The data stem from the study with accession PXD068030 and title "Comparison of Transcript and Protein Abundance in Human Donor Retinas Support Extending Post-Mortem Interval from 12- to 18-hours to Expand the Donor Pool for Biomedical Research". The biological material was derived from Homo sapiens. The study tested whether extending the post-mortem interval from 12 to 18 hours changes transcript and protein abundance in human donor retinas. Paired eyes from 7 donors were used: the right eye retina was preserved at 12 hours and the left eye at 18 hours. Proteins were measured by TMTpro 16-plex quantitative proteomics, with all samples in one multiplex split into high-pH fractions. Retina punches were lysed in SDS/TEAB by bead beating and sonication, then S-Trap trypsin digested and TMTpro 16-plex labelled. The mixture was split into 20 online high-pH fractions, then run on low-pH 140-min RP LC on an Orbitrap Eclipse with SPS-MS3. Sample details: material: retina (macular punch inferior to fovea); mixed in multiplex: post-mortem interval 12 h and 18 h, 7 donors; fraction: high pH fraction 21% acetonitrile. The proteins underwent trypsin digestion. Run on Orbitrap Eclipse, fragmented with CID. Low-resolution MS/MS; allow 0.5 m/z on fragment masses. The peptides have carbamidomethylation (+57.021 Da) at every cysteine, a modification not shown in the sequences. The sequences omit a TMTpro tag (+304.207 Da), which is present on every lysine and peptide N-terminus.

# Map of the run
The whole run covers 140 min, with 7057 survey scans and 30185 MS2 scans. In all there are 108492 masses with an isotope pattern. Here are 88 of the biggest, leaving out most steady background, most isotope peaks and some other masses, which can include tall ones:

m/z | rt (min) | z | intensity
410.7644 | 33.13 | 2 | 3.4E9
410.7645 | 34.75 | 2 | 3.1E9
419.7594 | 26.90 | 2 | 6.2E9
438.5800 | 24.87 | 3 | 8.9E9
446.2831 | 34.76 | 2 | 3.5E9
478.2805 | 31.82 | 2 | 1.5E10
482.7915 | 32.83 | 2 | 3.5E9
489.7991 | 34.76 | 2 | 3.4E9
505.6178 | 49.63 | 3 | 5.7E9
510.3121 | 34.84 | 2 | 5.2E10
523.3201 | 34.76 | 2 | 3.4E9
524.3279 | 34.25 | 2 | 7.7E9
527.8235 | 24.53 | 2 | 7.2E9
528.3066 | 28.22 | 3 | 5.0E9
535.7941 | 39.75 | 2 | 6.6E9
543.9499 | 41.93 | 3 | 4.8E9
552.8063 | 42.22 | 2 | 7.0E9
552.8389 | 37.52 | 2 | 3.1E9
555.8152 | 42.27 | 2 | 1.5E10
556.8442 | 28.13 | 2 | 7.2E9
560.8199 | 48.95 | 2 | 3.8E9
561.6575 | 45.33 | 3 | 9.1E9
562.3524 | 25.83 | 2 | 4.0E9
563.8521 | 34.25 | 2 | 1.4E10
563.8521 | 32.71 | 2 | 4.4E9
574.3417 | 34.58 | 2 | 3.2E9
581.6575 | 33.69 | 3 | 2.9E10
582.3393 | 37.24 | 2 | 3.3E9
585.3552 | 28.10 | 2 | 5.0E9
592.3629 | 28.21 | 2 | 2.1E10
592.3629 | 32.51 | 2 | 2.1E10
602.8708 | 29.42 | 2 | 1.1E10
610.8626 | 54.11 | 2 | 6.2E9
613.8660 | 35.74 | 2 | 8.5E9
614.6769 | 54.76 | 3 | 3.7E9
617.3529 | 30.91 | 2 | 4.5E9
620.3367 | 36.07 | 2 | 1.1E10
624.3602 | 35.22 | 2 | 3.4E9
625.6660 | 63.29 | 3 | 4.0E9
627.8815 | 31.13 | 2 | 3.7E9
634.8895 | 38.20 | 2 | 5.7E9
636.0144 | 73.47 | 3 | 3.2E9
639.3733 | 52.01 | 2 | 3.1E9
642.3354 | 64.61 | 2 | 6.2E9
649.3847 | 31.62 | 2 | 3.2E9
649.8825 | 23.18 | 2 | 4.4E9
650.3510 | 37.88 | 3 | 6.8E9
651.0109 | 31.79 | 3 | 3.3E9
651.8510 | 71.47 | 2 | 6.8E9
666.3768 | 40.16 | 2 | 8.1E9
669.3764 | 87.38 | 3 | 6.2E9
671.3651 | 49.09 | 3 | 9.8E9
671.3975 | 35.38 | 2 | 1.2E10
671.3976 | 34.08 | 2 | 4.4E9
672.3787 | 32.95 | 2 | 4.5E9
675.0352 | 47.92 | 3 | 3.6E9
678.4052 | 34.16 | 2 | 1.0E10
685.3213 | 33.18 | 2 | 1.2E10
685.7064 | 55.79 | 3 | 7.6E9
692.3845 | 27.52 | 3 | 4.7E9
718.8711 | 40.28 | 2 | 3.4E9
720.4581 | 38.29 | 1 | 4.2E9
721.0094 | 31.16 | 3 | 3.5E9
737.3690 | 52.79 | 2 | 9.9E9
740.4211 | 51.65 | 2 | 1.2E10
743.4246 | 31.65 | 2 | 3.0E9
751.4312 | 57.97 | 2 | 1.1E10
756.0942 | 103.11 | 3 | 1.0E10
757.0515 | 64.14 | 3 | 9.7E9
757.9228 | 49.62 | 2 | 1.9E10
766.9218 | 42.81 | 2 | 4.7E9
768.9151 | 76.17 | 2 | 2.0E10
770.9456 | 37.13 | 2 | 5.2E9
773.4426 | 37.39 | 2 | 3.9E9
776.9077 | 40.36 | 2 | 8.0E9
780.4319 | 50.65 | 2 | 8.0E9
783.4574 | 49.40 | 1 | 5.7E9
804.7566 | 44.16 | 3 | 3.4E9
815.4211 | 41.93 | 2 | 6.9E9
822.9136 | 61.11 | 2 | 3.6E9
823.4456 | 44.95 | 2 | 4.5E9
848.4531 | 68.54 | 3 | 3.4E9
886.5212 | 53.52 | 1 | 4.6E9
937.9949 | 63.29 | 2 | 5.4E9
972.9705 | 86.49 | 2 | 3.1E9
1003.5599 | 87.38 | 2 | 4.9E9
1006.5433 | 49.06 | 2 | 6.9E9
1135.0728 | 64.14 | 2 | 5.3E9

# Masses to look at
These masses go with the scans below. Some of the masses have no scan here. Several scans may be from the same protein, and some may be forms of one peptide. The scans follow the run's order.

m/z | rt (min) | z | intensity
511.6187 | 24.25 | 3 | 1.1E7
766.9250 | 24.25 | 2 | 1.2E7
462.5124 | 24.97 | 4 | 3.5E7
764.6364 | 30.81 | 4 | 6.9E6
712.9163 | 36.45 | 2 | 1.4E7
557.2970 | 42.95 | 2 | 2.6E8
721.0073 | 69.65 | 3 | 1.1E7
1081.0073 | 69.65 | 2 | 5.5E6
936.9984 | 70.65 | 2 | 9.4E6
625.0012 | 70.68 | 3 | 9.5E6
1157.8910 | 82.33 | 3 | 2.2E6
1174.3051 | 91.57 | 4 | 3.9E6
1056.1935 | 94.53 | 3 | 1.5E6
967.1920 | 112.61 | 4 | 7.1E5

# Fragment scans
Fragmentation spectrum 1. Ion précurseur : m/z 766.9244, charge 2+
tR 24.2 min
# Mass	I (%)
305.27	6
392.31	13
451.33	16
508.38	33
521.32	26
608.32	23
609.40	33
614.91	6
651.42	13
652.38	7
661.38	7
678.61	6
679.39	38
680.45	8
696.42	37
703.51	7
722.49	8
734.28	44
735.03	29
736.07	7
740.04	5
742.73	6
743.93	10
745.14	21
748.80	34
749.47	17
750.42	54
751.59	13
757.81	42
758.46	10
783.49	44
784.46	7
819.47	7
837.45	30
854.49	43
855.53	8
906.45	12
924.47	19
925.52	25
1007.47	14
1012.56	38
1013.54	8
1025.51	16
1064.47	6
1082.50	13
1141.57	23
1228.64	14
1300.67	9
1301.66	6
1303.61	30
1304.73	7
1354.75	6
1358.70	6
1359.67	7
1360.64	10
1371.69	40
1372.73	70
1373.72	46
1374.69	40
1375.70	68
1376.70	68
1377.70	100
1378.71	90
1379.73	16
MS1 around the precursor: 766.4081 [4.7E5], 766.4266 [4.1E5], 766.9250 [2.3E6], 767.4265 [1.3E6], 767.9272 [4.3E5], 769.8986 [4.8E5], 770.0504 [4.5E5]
Peaks accounted for:
- y1 +K, 451.33
- y2 +G, 508.38
- y3 +T, 609.40
- y4 +S, 696.42
- y5 +S, 783.49
- y6 +A, 854.49
- y7 +A, 925.52
- y8 +S, 1012.56
- y9 +E, 1141.57
- b1 +S, 392.31
- b2 +E, 521.32
- b3 +S, 608.32
- b4 +A, 679.39
- b5 +A, 750.42
- b6 +S, 837.45
- b7 +S, 924.47
- b8 +T, 1025.51
- b9 +G, 1082.50
- b4-18, 661.38
- b6-18, 819.47
- b7-18, 906.45
- b8-18, 1007.47
- b9-18, 1064.47
- a4, 651.42
- a5, 722.49
- p-18(2+), 757.81
- b4 iso1, 680.45
- b5 iso1, 751.59
- y5 iso1, 784.46
- y6 iso1, 855.53
- y8 iso1, 1013.54
Proposed peptide: SESAASSTGK, 0.99
Protein: Telomeric repeat-binding factor 2 (TERF2, Q15554)

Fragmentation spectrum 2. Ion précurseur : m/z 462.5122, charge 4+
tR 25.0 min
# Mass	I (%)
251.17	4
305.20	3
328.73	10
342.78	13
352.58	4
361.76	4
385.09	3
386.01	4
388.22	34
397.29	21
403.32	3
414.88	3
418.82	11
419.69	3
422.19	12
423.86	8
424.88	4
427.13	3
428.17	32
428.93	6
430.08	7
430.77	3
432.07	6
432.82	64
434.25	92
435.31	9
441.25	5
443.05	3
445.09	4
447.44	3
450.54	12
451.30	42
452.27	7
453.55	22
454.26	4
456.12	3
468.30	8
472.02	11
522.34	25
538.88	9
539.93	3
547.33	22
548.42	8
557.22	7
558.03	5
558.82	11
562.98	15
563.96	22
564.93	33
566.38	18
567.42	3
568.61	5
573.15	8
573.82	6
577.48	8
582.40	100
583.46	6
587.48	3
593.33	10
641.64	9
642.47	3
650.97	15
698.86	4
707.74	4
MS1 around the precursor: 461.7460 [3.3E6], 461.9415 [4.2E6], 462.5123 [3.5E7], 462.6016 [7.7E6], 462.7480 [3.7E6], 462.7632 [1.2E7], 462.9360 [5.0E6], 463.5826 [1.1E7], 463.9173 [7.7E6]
Peaks accounted for:
- y1 +K, 451.30
- y2 +D, 566.38
- y6(2+), 538.88
- y7(2+) +S, 582.40
- y8(2+) +H, 650.97
- b1 +E, 434.25
- b2 +L, 547.33
- b3(2+) +H, 342.78
- b8(2+), 641.64
- b8(3+), 428.17
- b1 iso1, 435.31
- y1 iso1, 452.27
- y2 iso1, 567.42
Proposed peptide: ELHSRPEQDK, 0.98
Protein: Dynactin subunit 2 (DCTN2, Q13561)

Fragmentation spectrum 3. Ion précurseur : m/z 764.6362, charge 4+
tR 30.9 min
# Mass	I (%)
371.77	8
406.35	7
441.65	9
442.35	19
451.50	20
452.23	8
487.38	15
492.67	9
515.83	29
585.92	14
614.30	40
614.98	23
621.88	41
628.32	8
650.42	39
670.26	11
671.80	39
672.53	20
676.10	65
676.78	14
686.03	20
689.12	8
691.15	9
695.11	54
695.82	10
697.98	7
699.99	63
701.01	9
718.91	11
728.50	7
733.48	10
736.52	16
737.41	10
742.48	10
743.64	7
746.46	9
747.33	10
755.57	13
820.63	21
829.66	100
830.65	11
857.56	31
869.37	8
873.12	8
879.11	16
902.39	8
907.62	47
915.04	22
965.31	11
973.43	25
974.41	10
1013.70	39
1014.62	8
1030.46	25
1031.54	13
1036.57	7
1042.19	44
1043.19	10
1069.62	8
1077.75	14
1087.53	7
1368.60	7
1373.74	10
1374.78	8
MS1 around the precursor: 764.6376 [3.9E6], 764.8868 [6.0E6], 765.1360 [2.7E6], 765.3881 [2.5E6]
Peaks accounted for:
- y1 +K, 451.50
- y5(2+), 585.92
- y6(2+) +G, 614.30
- y7(2+) +N(deam), 671.80
- y8(2+) +E, 736.52
- y10(2+) +EG, 829.66
- y11(2+) +V, 879.11
- y12(2+) +G, 907.62
- y13(2+) +D, 965.31
- y14(2+) +P, 1013.70
- y14(3+), 676.10
- y15(2+) +G, 1042.19
- y15(3+), 695.11
- y16(2+) +A, 1077.75
- y16(3+), 718.91
- b1 +H, 442.35
- b3 +AD, 628.32
- b4 +N, 742.48
- b4(2+), 371.77
- b5 +C, 902.39
- b6 +A, 973.43
- b6(2+), 487.38
- b7 +G, 1030.46
- b7(2+), 515.83
- b9(2+) +PD, 621.88
- b10(2+) +G, 650.42
- b11(2+) +V, 699.99
- b14(2+) +EGE, 857.56
- b15(2+) +N(deam), 915.04
- b18(2+) +GGE, 1036.57
- b20(3+) +TK, 869.37
- y10-18(2+), 820.63
- b12-18(2+), 755.57
- b6 iso1, 974.41
- b7 iso1, 1031.54
Proposed peptide: HADNCAGPDGVEGEN(deam)GGETKK, 0.98
Protein: Transcriptional repressor CTCF (CTCF, P49711)

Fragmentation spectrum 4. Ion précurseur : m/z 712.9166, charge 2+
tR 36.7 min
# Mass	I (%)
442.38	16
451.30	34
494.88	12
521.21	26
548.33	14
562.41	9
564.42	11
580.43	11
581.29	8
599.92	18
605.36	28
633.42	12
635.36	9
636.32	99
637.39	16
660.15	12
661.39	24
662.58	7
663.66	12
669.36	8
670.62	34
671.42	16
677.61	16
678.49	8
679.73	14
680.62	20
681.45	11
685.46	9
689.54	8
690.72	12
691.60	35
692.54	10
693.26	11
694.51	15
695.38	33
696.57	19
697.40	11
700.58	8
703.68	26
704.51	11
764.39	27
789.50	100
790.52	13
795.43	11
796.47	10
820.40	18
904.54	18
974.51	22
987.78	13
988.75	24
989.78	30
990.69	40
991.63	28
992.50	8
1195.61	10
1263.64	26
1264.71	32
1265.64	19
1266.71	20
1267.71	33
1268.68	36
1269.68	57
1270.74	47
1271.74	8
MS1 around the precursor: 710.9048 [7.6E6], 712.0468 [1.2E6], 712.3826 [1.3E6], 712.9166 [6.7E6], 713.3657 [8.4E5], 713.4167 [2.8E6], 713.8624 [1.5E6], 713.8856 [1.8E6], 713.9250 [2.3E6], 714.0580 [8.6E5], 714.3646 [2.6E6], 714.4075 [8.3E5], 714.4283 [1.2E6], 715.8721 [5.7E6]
Peaks accounted for:
- y1 +K, 451.30
- y2 +L, 564.42
- y4 +PQ, 789.50
- y5 +D, 904.54
- b2 +TD, 521.21
- b3 +D, 636.32
- b6 +PQL, 974.51
- b3 iso1, 637.39
- y4 iso1, 790.52
Proposed peptide: TDDPQLK, 0.45; alternatively TDDPQIK, 0.45
I/L variants: identical fragment masses.
Protein: Formylglycine-generating enzyme (SUMF1, Q8NBK3) (or a close relative)

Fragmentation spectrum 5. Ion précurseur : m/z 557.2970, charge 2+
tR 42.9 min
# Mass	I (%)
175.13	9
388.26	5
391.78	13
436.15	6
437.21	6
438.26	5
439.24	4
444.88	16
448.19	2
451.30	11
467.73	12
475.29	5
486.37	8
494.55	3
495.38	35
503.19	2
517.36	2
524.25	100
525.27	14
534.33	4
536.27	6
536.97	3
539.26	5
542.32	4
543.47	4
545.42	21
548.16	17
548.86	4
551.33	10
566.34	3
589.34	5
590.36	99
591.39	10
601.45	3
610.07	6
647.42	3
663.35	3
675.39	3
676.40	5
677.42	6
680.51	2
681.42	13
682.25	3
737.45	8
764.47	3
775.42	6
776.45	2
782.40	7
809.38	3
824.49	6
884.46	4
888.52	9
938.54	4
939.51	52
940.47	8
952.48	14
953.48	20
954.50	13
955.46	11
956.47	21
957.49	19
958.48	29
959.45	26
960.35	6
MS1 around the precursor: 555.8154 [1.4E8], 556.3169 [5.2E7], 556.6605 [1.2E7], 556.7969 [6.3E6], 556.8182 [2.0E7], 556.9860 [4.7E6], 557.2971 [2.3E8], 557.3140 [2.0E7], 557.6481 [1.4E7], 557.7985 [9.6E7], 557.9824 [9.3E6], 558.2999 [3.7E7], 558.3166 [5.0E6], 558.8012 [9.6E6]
Peaks accounted for:
- y1 +R, 175.13
- y4 +FSD, 524.25
- b2 +GL, 475.29
- b3 +D, 590.36
- b4 +F, 737.45
- b5 +S, 824.49
- b6 +D, 939.51
- p-18(2+), 548.16
- y4 iso1, 525.27
- b3 iso1, 591.39
- b6 iso1, 940.47
Proposed peptide: GLDFSDR, 0.90
Protein: Dynactin subunit 2 (DCTN2, Q13561)

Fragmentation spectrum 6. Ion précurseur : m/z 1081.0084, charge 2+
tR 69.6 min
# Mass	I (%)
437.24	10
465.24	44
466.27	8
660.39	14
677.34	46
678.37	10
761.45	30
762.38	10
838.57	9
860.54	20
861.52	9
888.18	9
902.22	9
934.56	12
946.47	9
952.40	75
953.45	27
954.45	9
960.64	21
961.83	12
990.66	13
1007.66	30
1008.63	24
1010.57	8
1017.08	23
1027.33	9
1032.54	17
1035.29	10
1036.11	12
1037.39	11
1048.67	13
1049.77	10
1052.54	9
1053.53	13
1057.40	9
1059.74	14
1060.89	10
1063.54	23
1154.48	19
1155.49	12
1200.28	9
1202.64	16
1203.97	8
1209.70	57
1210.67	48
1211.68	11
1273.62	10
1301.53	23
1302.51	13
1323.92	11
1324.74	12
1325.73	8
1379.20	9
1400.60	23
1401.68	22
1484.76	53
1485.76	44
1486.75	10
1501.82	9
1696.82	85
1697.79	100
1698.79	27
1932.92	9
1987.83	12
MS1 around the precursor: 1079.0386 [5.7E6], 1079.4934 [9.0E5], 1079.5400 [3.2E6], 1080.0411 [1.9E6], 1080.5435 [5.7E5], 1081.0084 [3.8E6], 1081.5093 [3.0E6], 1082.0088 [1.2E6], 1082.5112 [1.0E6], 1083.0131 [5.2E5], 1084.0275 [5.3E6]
Peaks accounted for:
- y6, 660.39
- y7 +T, 761.45
- y8 +V, 860.54
- y9 +F, 1007.66
- y11 +MA, 1209.70
- y12 +D, 1324.74
- y13 +C, 1484.76
- y15 +PD, 1696.82
- b1 +C, 465.24
- b3 +PD, 677.34
- b5 +CD, 952.40
- b7 +MA, 1154.48
- b8 +F, 1301.53
- b9 +V, 1400.60
- a1, 437.24
- b1 iso1, 466.27
- b3 iso1, 678.37
- y7 iso1, 762.38
- y8 iso1, 861.52
- b5 iso1, 953.45
- y9 iso1, 1008.63
- b7 iso1, 1155.49
- y11 iso1, 1210.67
- b8 iso1, 1302.51
- y12 iso1, 1325.73
- b9 iso1, 1401.68
- y13 iso1, 1485.76
- y15 iso1, 1697.79
Proposed peptide: CPDCDMAFVTSGELVR, 0.99
Protein: Transcriptional repressor CTCF (CTCF, P49711)

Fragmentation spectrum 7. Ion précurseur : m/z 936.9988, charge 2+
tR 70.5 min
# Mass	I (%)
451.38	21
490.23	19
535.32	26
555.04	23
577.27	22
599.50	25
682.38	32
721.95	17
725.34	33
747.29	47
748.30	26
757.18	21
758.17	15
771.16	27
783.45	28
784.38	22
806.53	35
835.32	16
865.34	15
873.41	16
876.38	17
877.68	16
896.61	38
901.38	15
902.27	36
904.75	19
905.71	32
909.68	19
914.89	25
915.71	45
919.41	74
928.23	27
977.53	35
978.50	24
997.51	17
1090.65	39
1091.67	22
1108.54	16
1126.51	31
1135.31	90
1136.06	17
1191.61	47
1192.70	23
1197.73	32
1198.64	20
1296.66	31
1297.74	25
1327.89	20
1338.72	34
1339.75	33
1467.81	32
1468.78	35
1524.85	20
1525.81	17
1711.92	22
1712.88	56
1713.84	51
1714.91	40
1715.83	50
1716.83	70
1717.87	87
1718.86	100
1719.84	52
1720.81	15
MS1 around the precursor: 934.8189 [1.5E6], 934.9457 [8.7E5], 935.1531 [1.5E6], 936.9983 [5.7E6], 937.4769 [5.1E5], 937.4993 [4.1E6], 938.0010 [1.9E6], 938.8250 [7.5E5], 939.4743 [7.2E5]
Peaks accounted for:
- y5, 577.27
- y7 +AV, 747.29
- y8 +E, 876.38
- y9 +T, 977.53
- y10 +L, 1090.65
- y11 +T, 1191.61
- y12 +F, 1338.72
- y13 +E, 1467.81
- b2 +TE, 535.32
- b3 +F, 682.38
- b4 +T, 783.45
- b5 +L, 896.61
- b6 +T, 997.51
- b7 +E, 1126.51
- b8 +A, 1197.73
- b9 +V, 1296.66
- b11 +VE, 1524.85
- b7-18, 1108.54
- p-18(2+), 928.23
- y7 iso1, 748.30
- y9 iso1, 978.50
- y10 iso1, 1091.67
- y11 iso1, 1192.70
- b8 iso1, 1198.64
- b9 iso1, 1297.74
- y12 iso1, 1339.75
- y13 iso1, 1468.78
- b11 iso1, 1525.81
Proposed peptide: TEFTLTEAVVESSR, 0.99
Protein: Telomeric repeat-binding factor 2 (TERF2, Q15554)

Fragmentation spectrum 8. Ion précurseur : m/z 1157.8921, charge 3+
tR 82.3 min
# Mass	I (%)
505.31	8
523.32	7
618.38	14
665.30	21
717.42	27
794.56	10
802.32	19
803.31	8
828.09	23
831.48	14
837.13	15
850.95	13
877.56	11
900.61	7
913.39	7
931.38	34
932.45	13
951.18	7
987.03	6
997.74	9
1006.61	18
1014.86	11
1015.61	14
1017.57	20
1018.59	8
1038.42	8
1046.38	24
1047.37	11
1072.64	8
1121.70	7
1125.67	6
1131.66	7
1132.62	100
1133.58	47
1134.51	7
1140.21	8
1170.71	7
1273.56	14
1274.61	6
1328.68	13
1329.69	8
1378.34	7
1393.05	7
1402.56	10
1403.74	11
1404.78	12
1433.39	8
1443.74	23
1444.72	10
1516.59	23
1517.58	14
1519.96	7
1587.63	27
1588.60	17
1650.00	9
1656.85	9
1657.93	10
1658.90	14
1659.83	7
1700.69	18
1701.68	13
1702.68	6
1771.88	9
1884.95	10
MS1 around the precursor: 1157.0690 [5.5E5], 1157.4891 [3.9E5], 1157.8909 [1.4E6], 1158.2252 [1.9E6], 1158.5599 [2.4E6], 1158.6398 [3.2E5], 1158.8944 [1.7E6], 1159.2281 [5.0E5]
Peaks accounted for:
- y5, 665.30
- y6 +H, 802.32
- y7 +E, 931.38
- y8 +D, 1046.38
- y10 +QV, 1273.56
- y11 +E, 1402.56
- y12 +N, 1516.59
- y13 +A, 1587.63
- y13(2+), 794.56
- y14 +L, 1700.69
- y14(2+), 850.95
- y15(2+) +V, 900.61
- y16(2+) +T, 951.18
- y17(2+) +Q, 1014.86
- y18(2+) +D, 1072.64
- y20(2+) +PV, 1170.71
- y23(2+) +NWD, 1378.34
- y26(2+) +ALV, 1519.96
- b2 +EA, 505.31
- b3 +L, 618.38
- b4 +V, 717.42
- b5 +N, 831.48
- b6 +W, 1017.57
- b7 +D, 1132.62
- b9 +PV, 1328.68
- b10 +D, 1443.74
- b12(2+) +QT, 837.13
- b13 +V, 1771.88
- b14 +L, 1884.95
- y7-18, 913.39
- b13-18(2+), 877.56
- y6 iso1, 803.31
- y7 iso1, 932.45
- b6 iso1, 1018.59
- y8 iso1, 1047.37
- b7 iso1, 1133.58
- y10 iso1, 1274.61
- b9 iso1, 1329.69
- b10 iso1, 1444.72
- y12 iso1, 1517.58
- y13 iso1, 1588.60
- y14 iso1, 1701.68
Proposed peptide: EALVNWDPVDQTVLANEQVDEHGCSWR, 0.99
Protein: Leucine--tRNA ligase, mitochondrial (LARS2, Q15031)

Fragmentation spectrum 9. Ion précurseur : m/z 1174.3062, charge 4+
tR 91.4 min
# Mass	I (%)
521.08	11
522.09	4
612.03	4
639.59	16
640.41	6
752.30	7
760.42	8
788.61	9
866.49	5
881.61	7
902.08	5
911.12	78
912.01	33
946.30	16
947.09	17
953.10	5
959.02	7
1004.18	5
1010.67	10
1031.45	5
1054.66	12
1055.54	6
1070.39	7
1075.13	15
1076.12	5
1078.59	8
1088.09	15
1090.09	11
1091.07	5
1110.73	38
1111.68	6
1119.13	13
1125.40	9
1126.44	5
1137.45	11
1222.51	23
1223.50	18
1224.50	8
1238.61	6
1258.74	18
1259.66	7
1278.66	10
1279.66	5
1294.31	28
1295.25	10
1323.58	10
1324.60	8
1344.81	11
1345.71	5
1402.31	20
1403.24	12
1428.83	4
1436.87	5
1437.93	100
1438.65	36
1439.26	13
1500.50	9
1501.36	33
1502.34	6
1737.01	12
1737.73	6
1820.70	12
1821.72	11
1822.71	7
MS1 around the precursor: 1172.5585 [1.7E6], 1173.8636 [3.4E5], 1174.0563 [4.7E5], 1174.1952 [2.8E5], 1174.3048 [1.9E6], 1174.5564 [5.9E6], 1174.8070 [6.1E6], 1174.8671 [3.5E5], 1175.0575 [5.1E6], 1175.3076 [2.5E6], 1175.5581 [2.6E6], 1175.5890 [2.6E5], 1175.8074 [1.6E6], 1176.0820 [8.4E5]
Peaks accounted for:
- y6, 752.30
- y9 +EMI, 1125.40
- y10 +P, 1222.51
- y10(2+), 612.03
- y11 +T, 1323.58
- y12 +L, 1436.87
- y16, 1820.70
- y16(2+), 911.12
- y18(2+) +DA, 1004.18
- y19(2+) +T, 1054.66
- y20(2+) +A, 1090.09
- b2 +KE, 866.49
- b4 +PD, 1078.59
- b6 +AE, 1278.66
- b9(2+) +PAE, 788.61
- b11(2+) +GE, 881.61
- b13(2+) +EE, 1010.67
- b14(2+) +E, 1075.13
- b15(2+) +A, 1110.73
- b18(2+) +QPA, 1258.74
- b19(2+) +A, 1294.31
- b20(2+) +T, 1344.81
- b21(2+) +D, 1402.31
- b22(2+) +A, 1437.93
- b28(2+), 1737.01
- b12(2+) or y17(2+), 946.30
- y9 iso1, 1126.44
- y10 iso1, 1223.50
- b6 iso1, 1279.66
- y11 iso1, 1324.60
- y16 iso1, 1821.72
Proposed peptide: KEPDAEPAEGEEEEAQPAATDAPN(deam)GDLTPEMILSMMDR, 0.85
Protein: Transcriptional repressor CTCF (CTCF, P49711)

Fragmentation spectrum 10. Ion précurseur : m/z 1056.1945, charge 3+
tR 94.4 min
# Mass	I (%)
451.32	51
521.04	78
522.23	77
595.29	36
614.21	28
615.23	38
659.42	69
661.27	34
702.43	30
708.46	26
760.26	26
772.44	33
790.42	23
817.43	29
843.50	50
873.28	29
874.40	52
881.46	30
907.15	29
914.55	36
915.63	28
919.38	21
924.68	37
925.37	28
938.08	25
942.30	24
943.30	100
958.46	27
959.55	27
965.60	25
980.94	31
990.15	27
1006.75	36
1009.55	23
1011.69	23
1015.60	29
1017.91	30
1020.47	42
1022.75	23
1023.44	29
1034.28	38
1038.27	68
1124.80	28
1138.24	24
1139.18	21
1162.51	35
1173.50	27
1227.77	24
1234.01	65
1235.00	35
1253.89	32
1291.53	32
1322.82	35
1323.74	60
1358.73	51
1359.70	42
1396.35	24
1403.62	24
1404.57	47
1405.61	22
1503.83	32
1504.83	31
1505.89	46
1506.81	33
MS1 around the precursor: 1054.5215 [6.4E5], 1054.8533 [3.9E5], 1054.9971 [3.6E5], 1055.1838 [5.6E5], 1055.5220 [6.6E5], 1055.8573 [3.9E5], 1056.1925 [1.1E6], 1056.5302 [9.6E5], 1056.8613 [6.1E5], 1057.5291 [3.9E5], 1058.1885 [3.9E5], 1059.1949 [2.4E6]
Peaks accounted for:
- y1 +K, 451.32
- y3 +HA, 659.42
- y4 +L, 772.44
- y5 +A, 843.50
- y6 +A, 914.55
- y12(2+), 760.26
- y13(2+) +D, 817.43
- y18(2+), 1124.80
- y20(2+) +EE, 1253.89
- y21(3+) +D, 874.40
- y23(2+) +SP, 1403.62
- b4, 661.27
- b5 +E, 790.42
- b6 +E, 919.38
- b9 +NEE, 1291.53
- b10 +I, 1404.57
- b13(2+) +EDL, 881.46
- b14(2+) +S, 925.37
- b16(2+) +DA, 1017.91
- b23(2+), 1358.73
- b8 or b19(2+), 1162.51
- b10 iso1, 1405.61
Proposed peptide: GSPDEENEEIEDLSDAAFAALHAK, 0.99
Protein: KAT8 regulatory NSL complex subunit 1 (KANSL1, Q7Z3B3)

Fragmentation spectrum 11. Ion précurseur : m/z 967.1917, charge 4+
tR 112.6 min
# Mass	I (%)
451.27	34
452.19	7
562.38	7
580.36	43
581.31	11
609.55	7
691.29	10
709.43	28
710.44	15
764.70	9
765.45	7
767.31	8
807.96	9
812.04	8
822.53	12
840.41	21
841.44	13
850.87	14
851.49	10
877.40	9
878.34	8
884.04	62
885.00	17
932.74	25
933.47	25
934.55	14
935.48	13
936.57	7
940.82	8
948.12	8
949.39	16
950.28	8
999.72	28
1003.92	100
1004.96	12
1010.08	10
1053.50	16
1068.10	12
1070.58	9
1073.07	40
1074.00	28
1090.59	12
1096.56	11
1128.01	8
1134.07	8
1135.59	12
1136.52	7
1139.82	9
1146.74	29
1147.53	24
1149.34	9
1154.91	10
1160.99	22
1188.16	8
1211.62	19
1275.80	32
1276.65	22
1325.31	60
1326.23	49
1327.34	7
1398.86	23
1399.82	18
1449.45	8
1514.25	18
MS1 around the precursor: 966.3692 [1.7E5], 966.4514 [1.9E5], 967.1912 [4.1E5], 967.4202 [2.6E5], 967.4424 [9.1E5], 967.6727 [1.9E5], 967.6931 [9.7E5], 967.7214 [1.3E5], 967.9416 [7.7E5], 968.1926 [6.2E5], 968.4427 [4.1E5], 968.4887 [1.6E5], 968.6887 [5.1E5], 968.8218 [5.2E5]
Peaks accounted for:
- y1 +K, 451.27
- y2 +E, 580.36
- y3 +E, 709.43
- y4 +M, 840.41
- y6 +TE, 1070.58
- y7(2+) +F, 609.55
- b12(2+), 877.40
- b15(2+) +DEF, 1073.07
- b16(2+) +F, 1146.74
- b18(2+) +EE, 1275.80
- b19(2+) +V, 1325.31
- b20(2+) +F, 1398.86
- b21(2+) +T, 1449.45
- y2-18, 562.38
- y3-18, 691.29
- y6-17, 1053.50
- y13(2+) or b14(2+), 999.72
- y1 iso1, 452.19
- y2 iso1, 581.31
- y3 iso1, 710.44
- y4 iso1, 841.44
Proposed peptide: CAVSDVEMQEHYDEFFEEVFTEMEEK, 0.99
Protein: Splicing factor U2AF 35 kDa subunit (U2AF1, Q01081)

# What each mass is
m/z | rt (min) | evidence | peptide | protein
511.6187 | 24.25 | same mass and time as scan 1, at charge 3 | SESAASSTGK | TERF2
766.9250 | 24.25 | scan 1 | SESAASSTGK | TERF2
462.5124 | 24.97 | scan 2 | ELHSRPEQDK | DCTN2
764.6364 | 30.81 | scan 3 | HADNCAGPDGVEGEN(deam)GGETKK | CTCF
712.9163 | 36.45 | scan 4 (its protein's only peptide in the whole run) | TDDPQLK (I or L uncertain) | SUMF1 (or a close relative) (rests on one peptide)
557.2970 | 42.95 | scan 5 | GLDFSDR | DCTN2
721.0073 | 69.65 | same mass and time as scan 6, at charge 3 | CPDCDMAFVTSGELVR | CTCF
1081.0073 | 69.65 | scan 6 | CPDCDMAFVTSGELVR | CTCF
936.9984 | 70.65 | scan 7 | TEFTLTEAVVESSR | TERF2
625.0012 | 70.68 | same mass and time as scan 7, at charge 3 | TEFTLTEAVVESSR | TERF2
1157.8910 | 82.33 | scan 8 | EALVNWDPVDQTVLANEQVDEHGCSWR | LARS2
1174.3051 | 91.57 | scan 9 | KEPDAEPAEGEEEEAQPAATDAPN(deam)GDLTPEMILSMMDR | CTCF
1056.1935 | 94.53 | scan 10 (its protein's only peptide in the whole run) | GSPDEENEEIEDLSDAAFAALHAK | KANSL1 (rests on one peptide)
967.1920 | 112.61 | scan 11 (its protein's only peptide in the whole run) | CAVSDVEMQEHYDEFFEEVFTEMEEK | U2AF1 (rests on one peptide)

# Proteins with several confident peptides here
- Scans 1 and 7: 2 peptides of Telomeric repeat-binding factor 2 (TERF2, Q15554). These scans cover residues 183-196 and 288-297 of its 542 residues.
- Scans 2 and 5: 2 peptides of Dynactin subunit 2 (DCTN2, Q13561). These scans cover residues 66-72 and 208-217 of its 401 residues.
- Scans 3, 6 and 9: 3 peptides of Transcriptional repressor CTCF (CTCF, P49711). These scans cover residues 324-339, 573-593 and 690-727 of its 727 residues.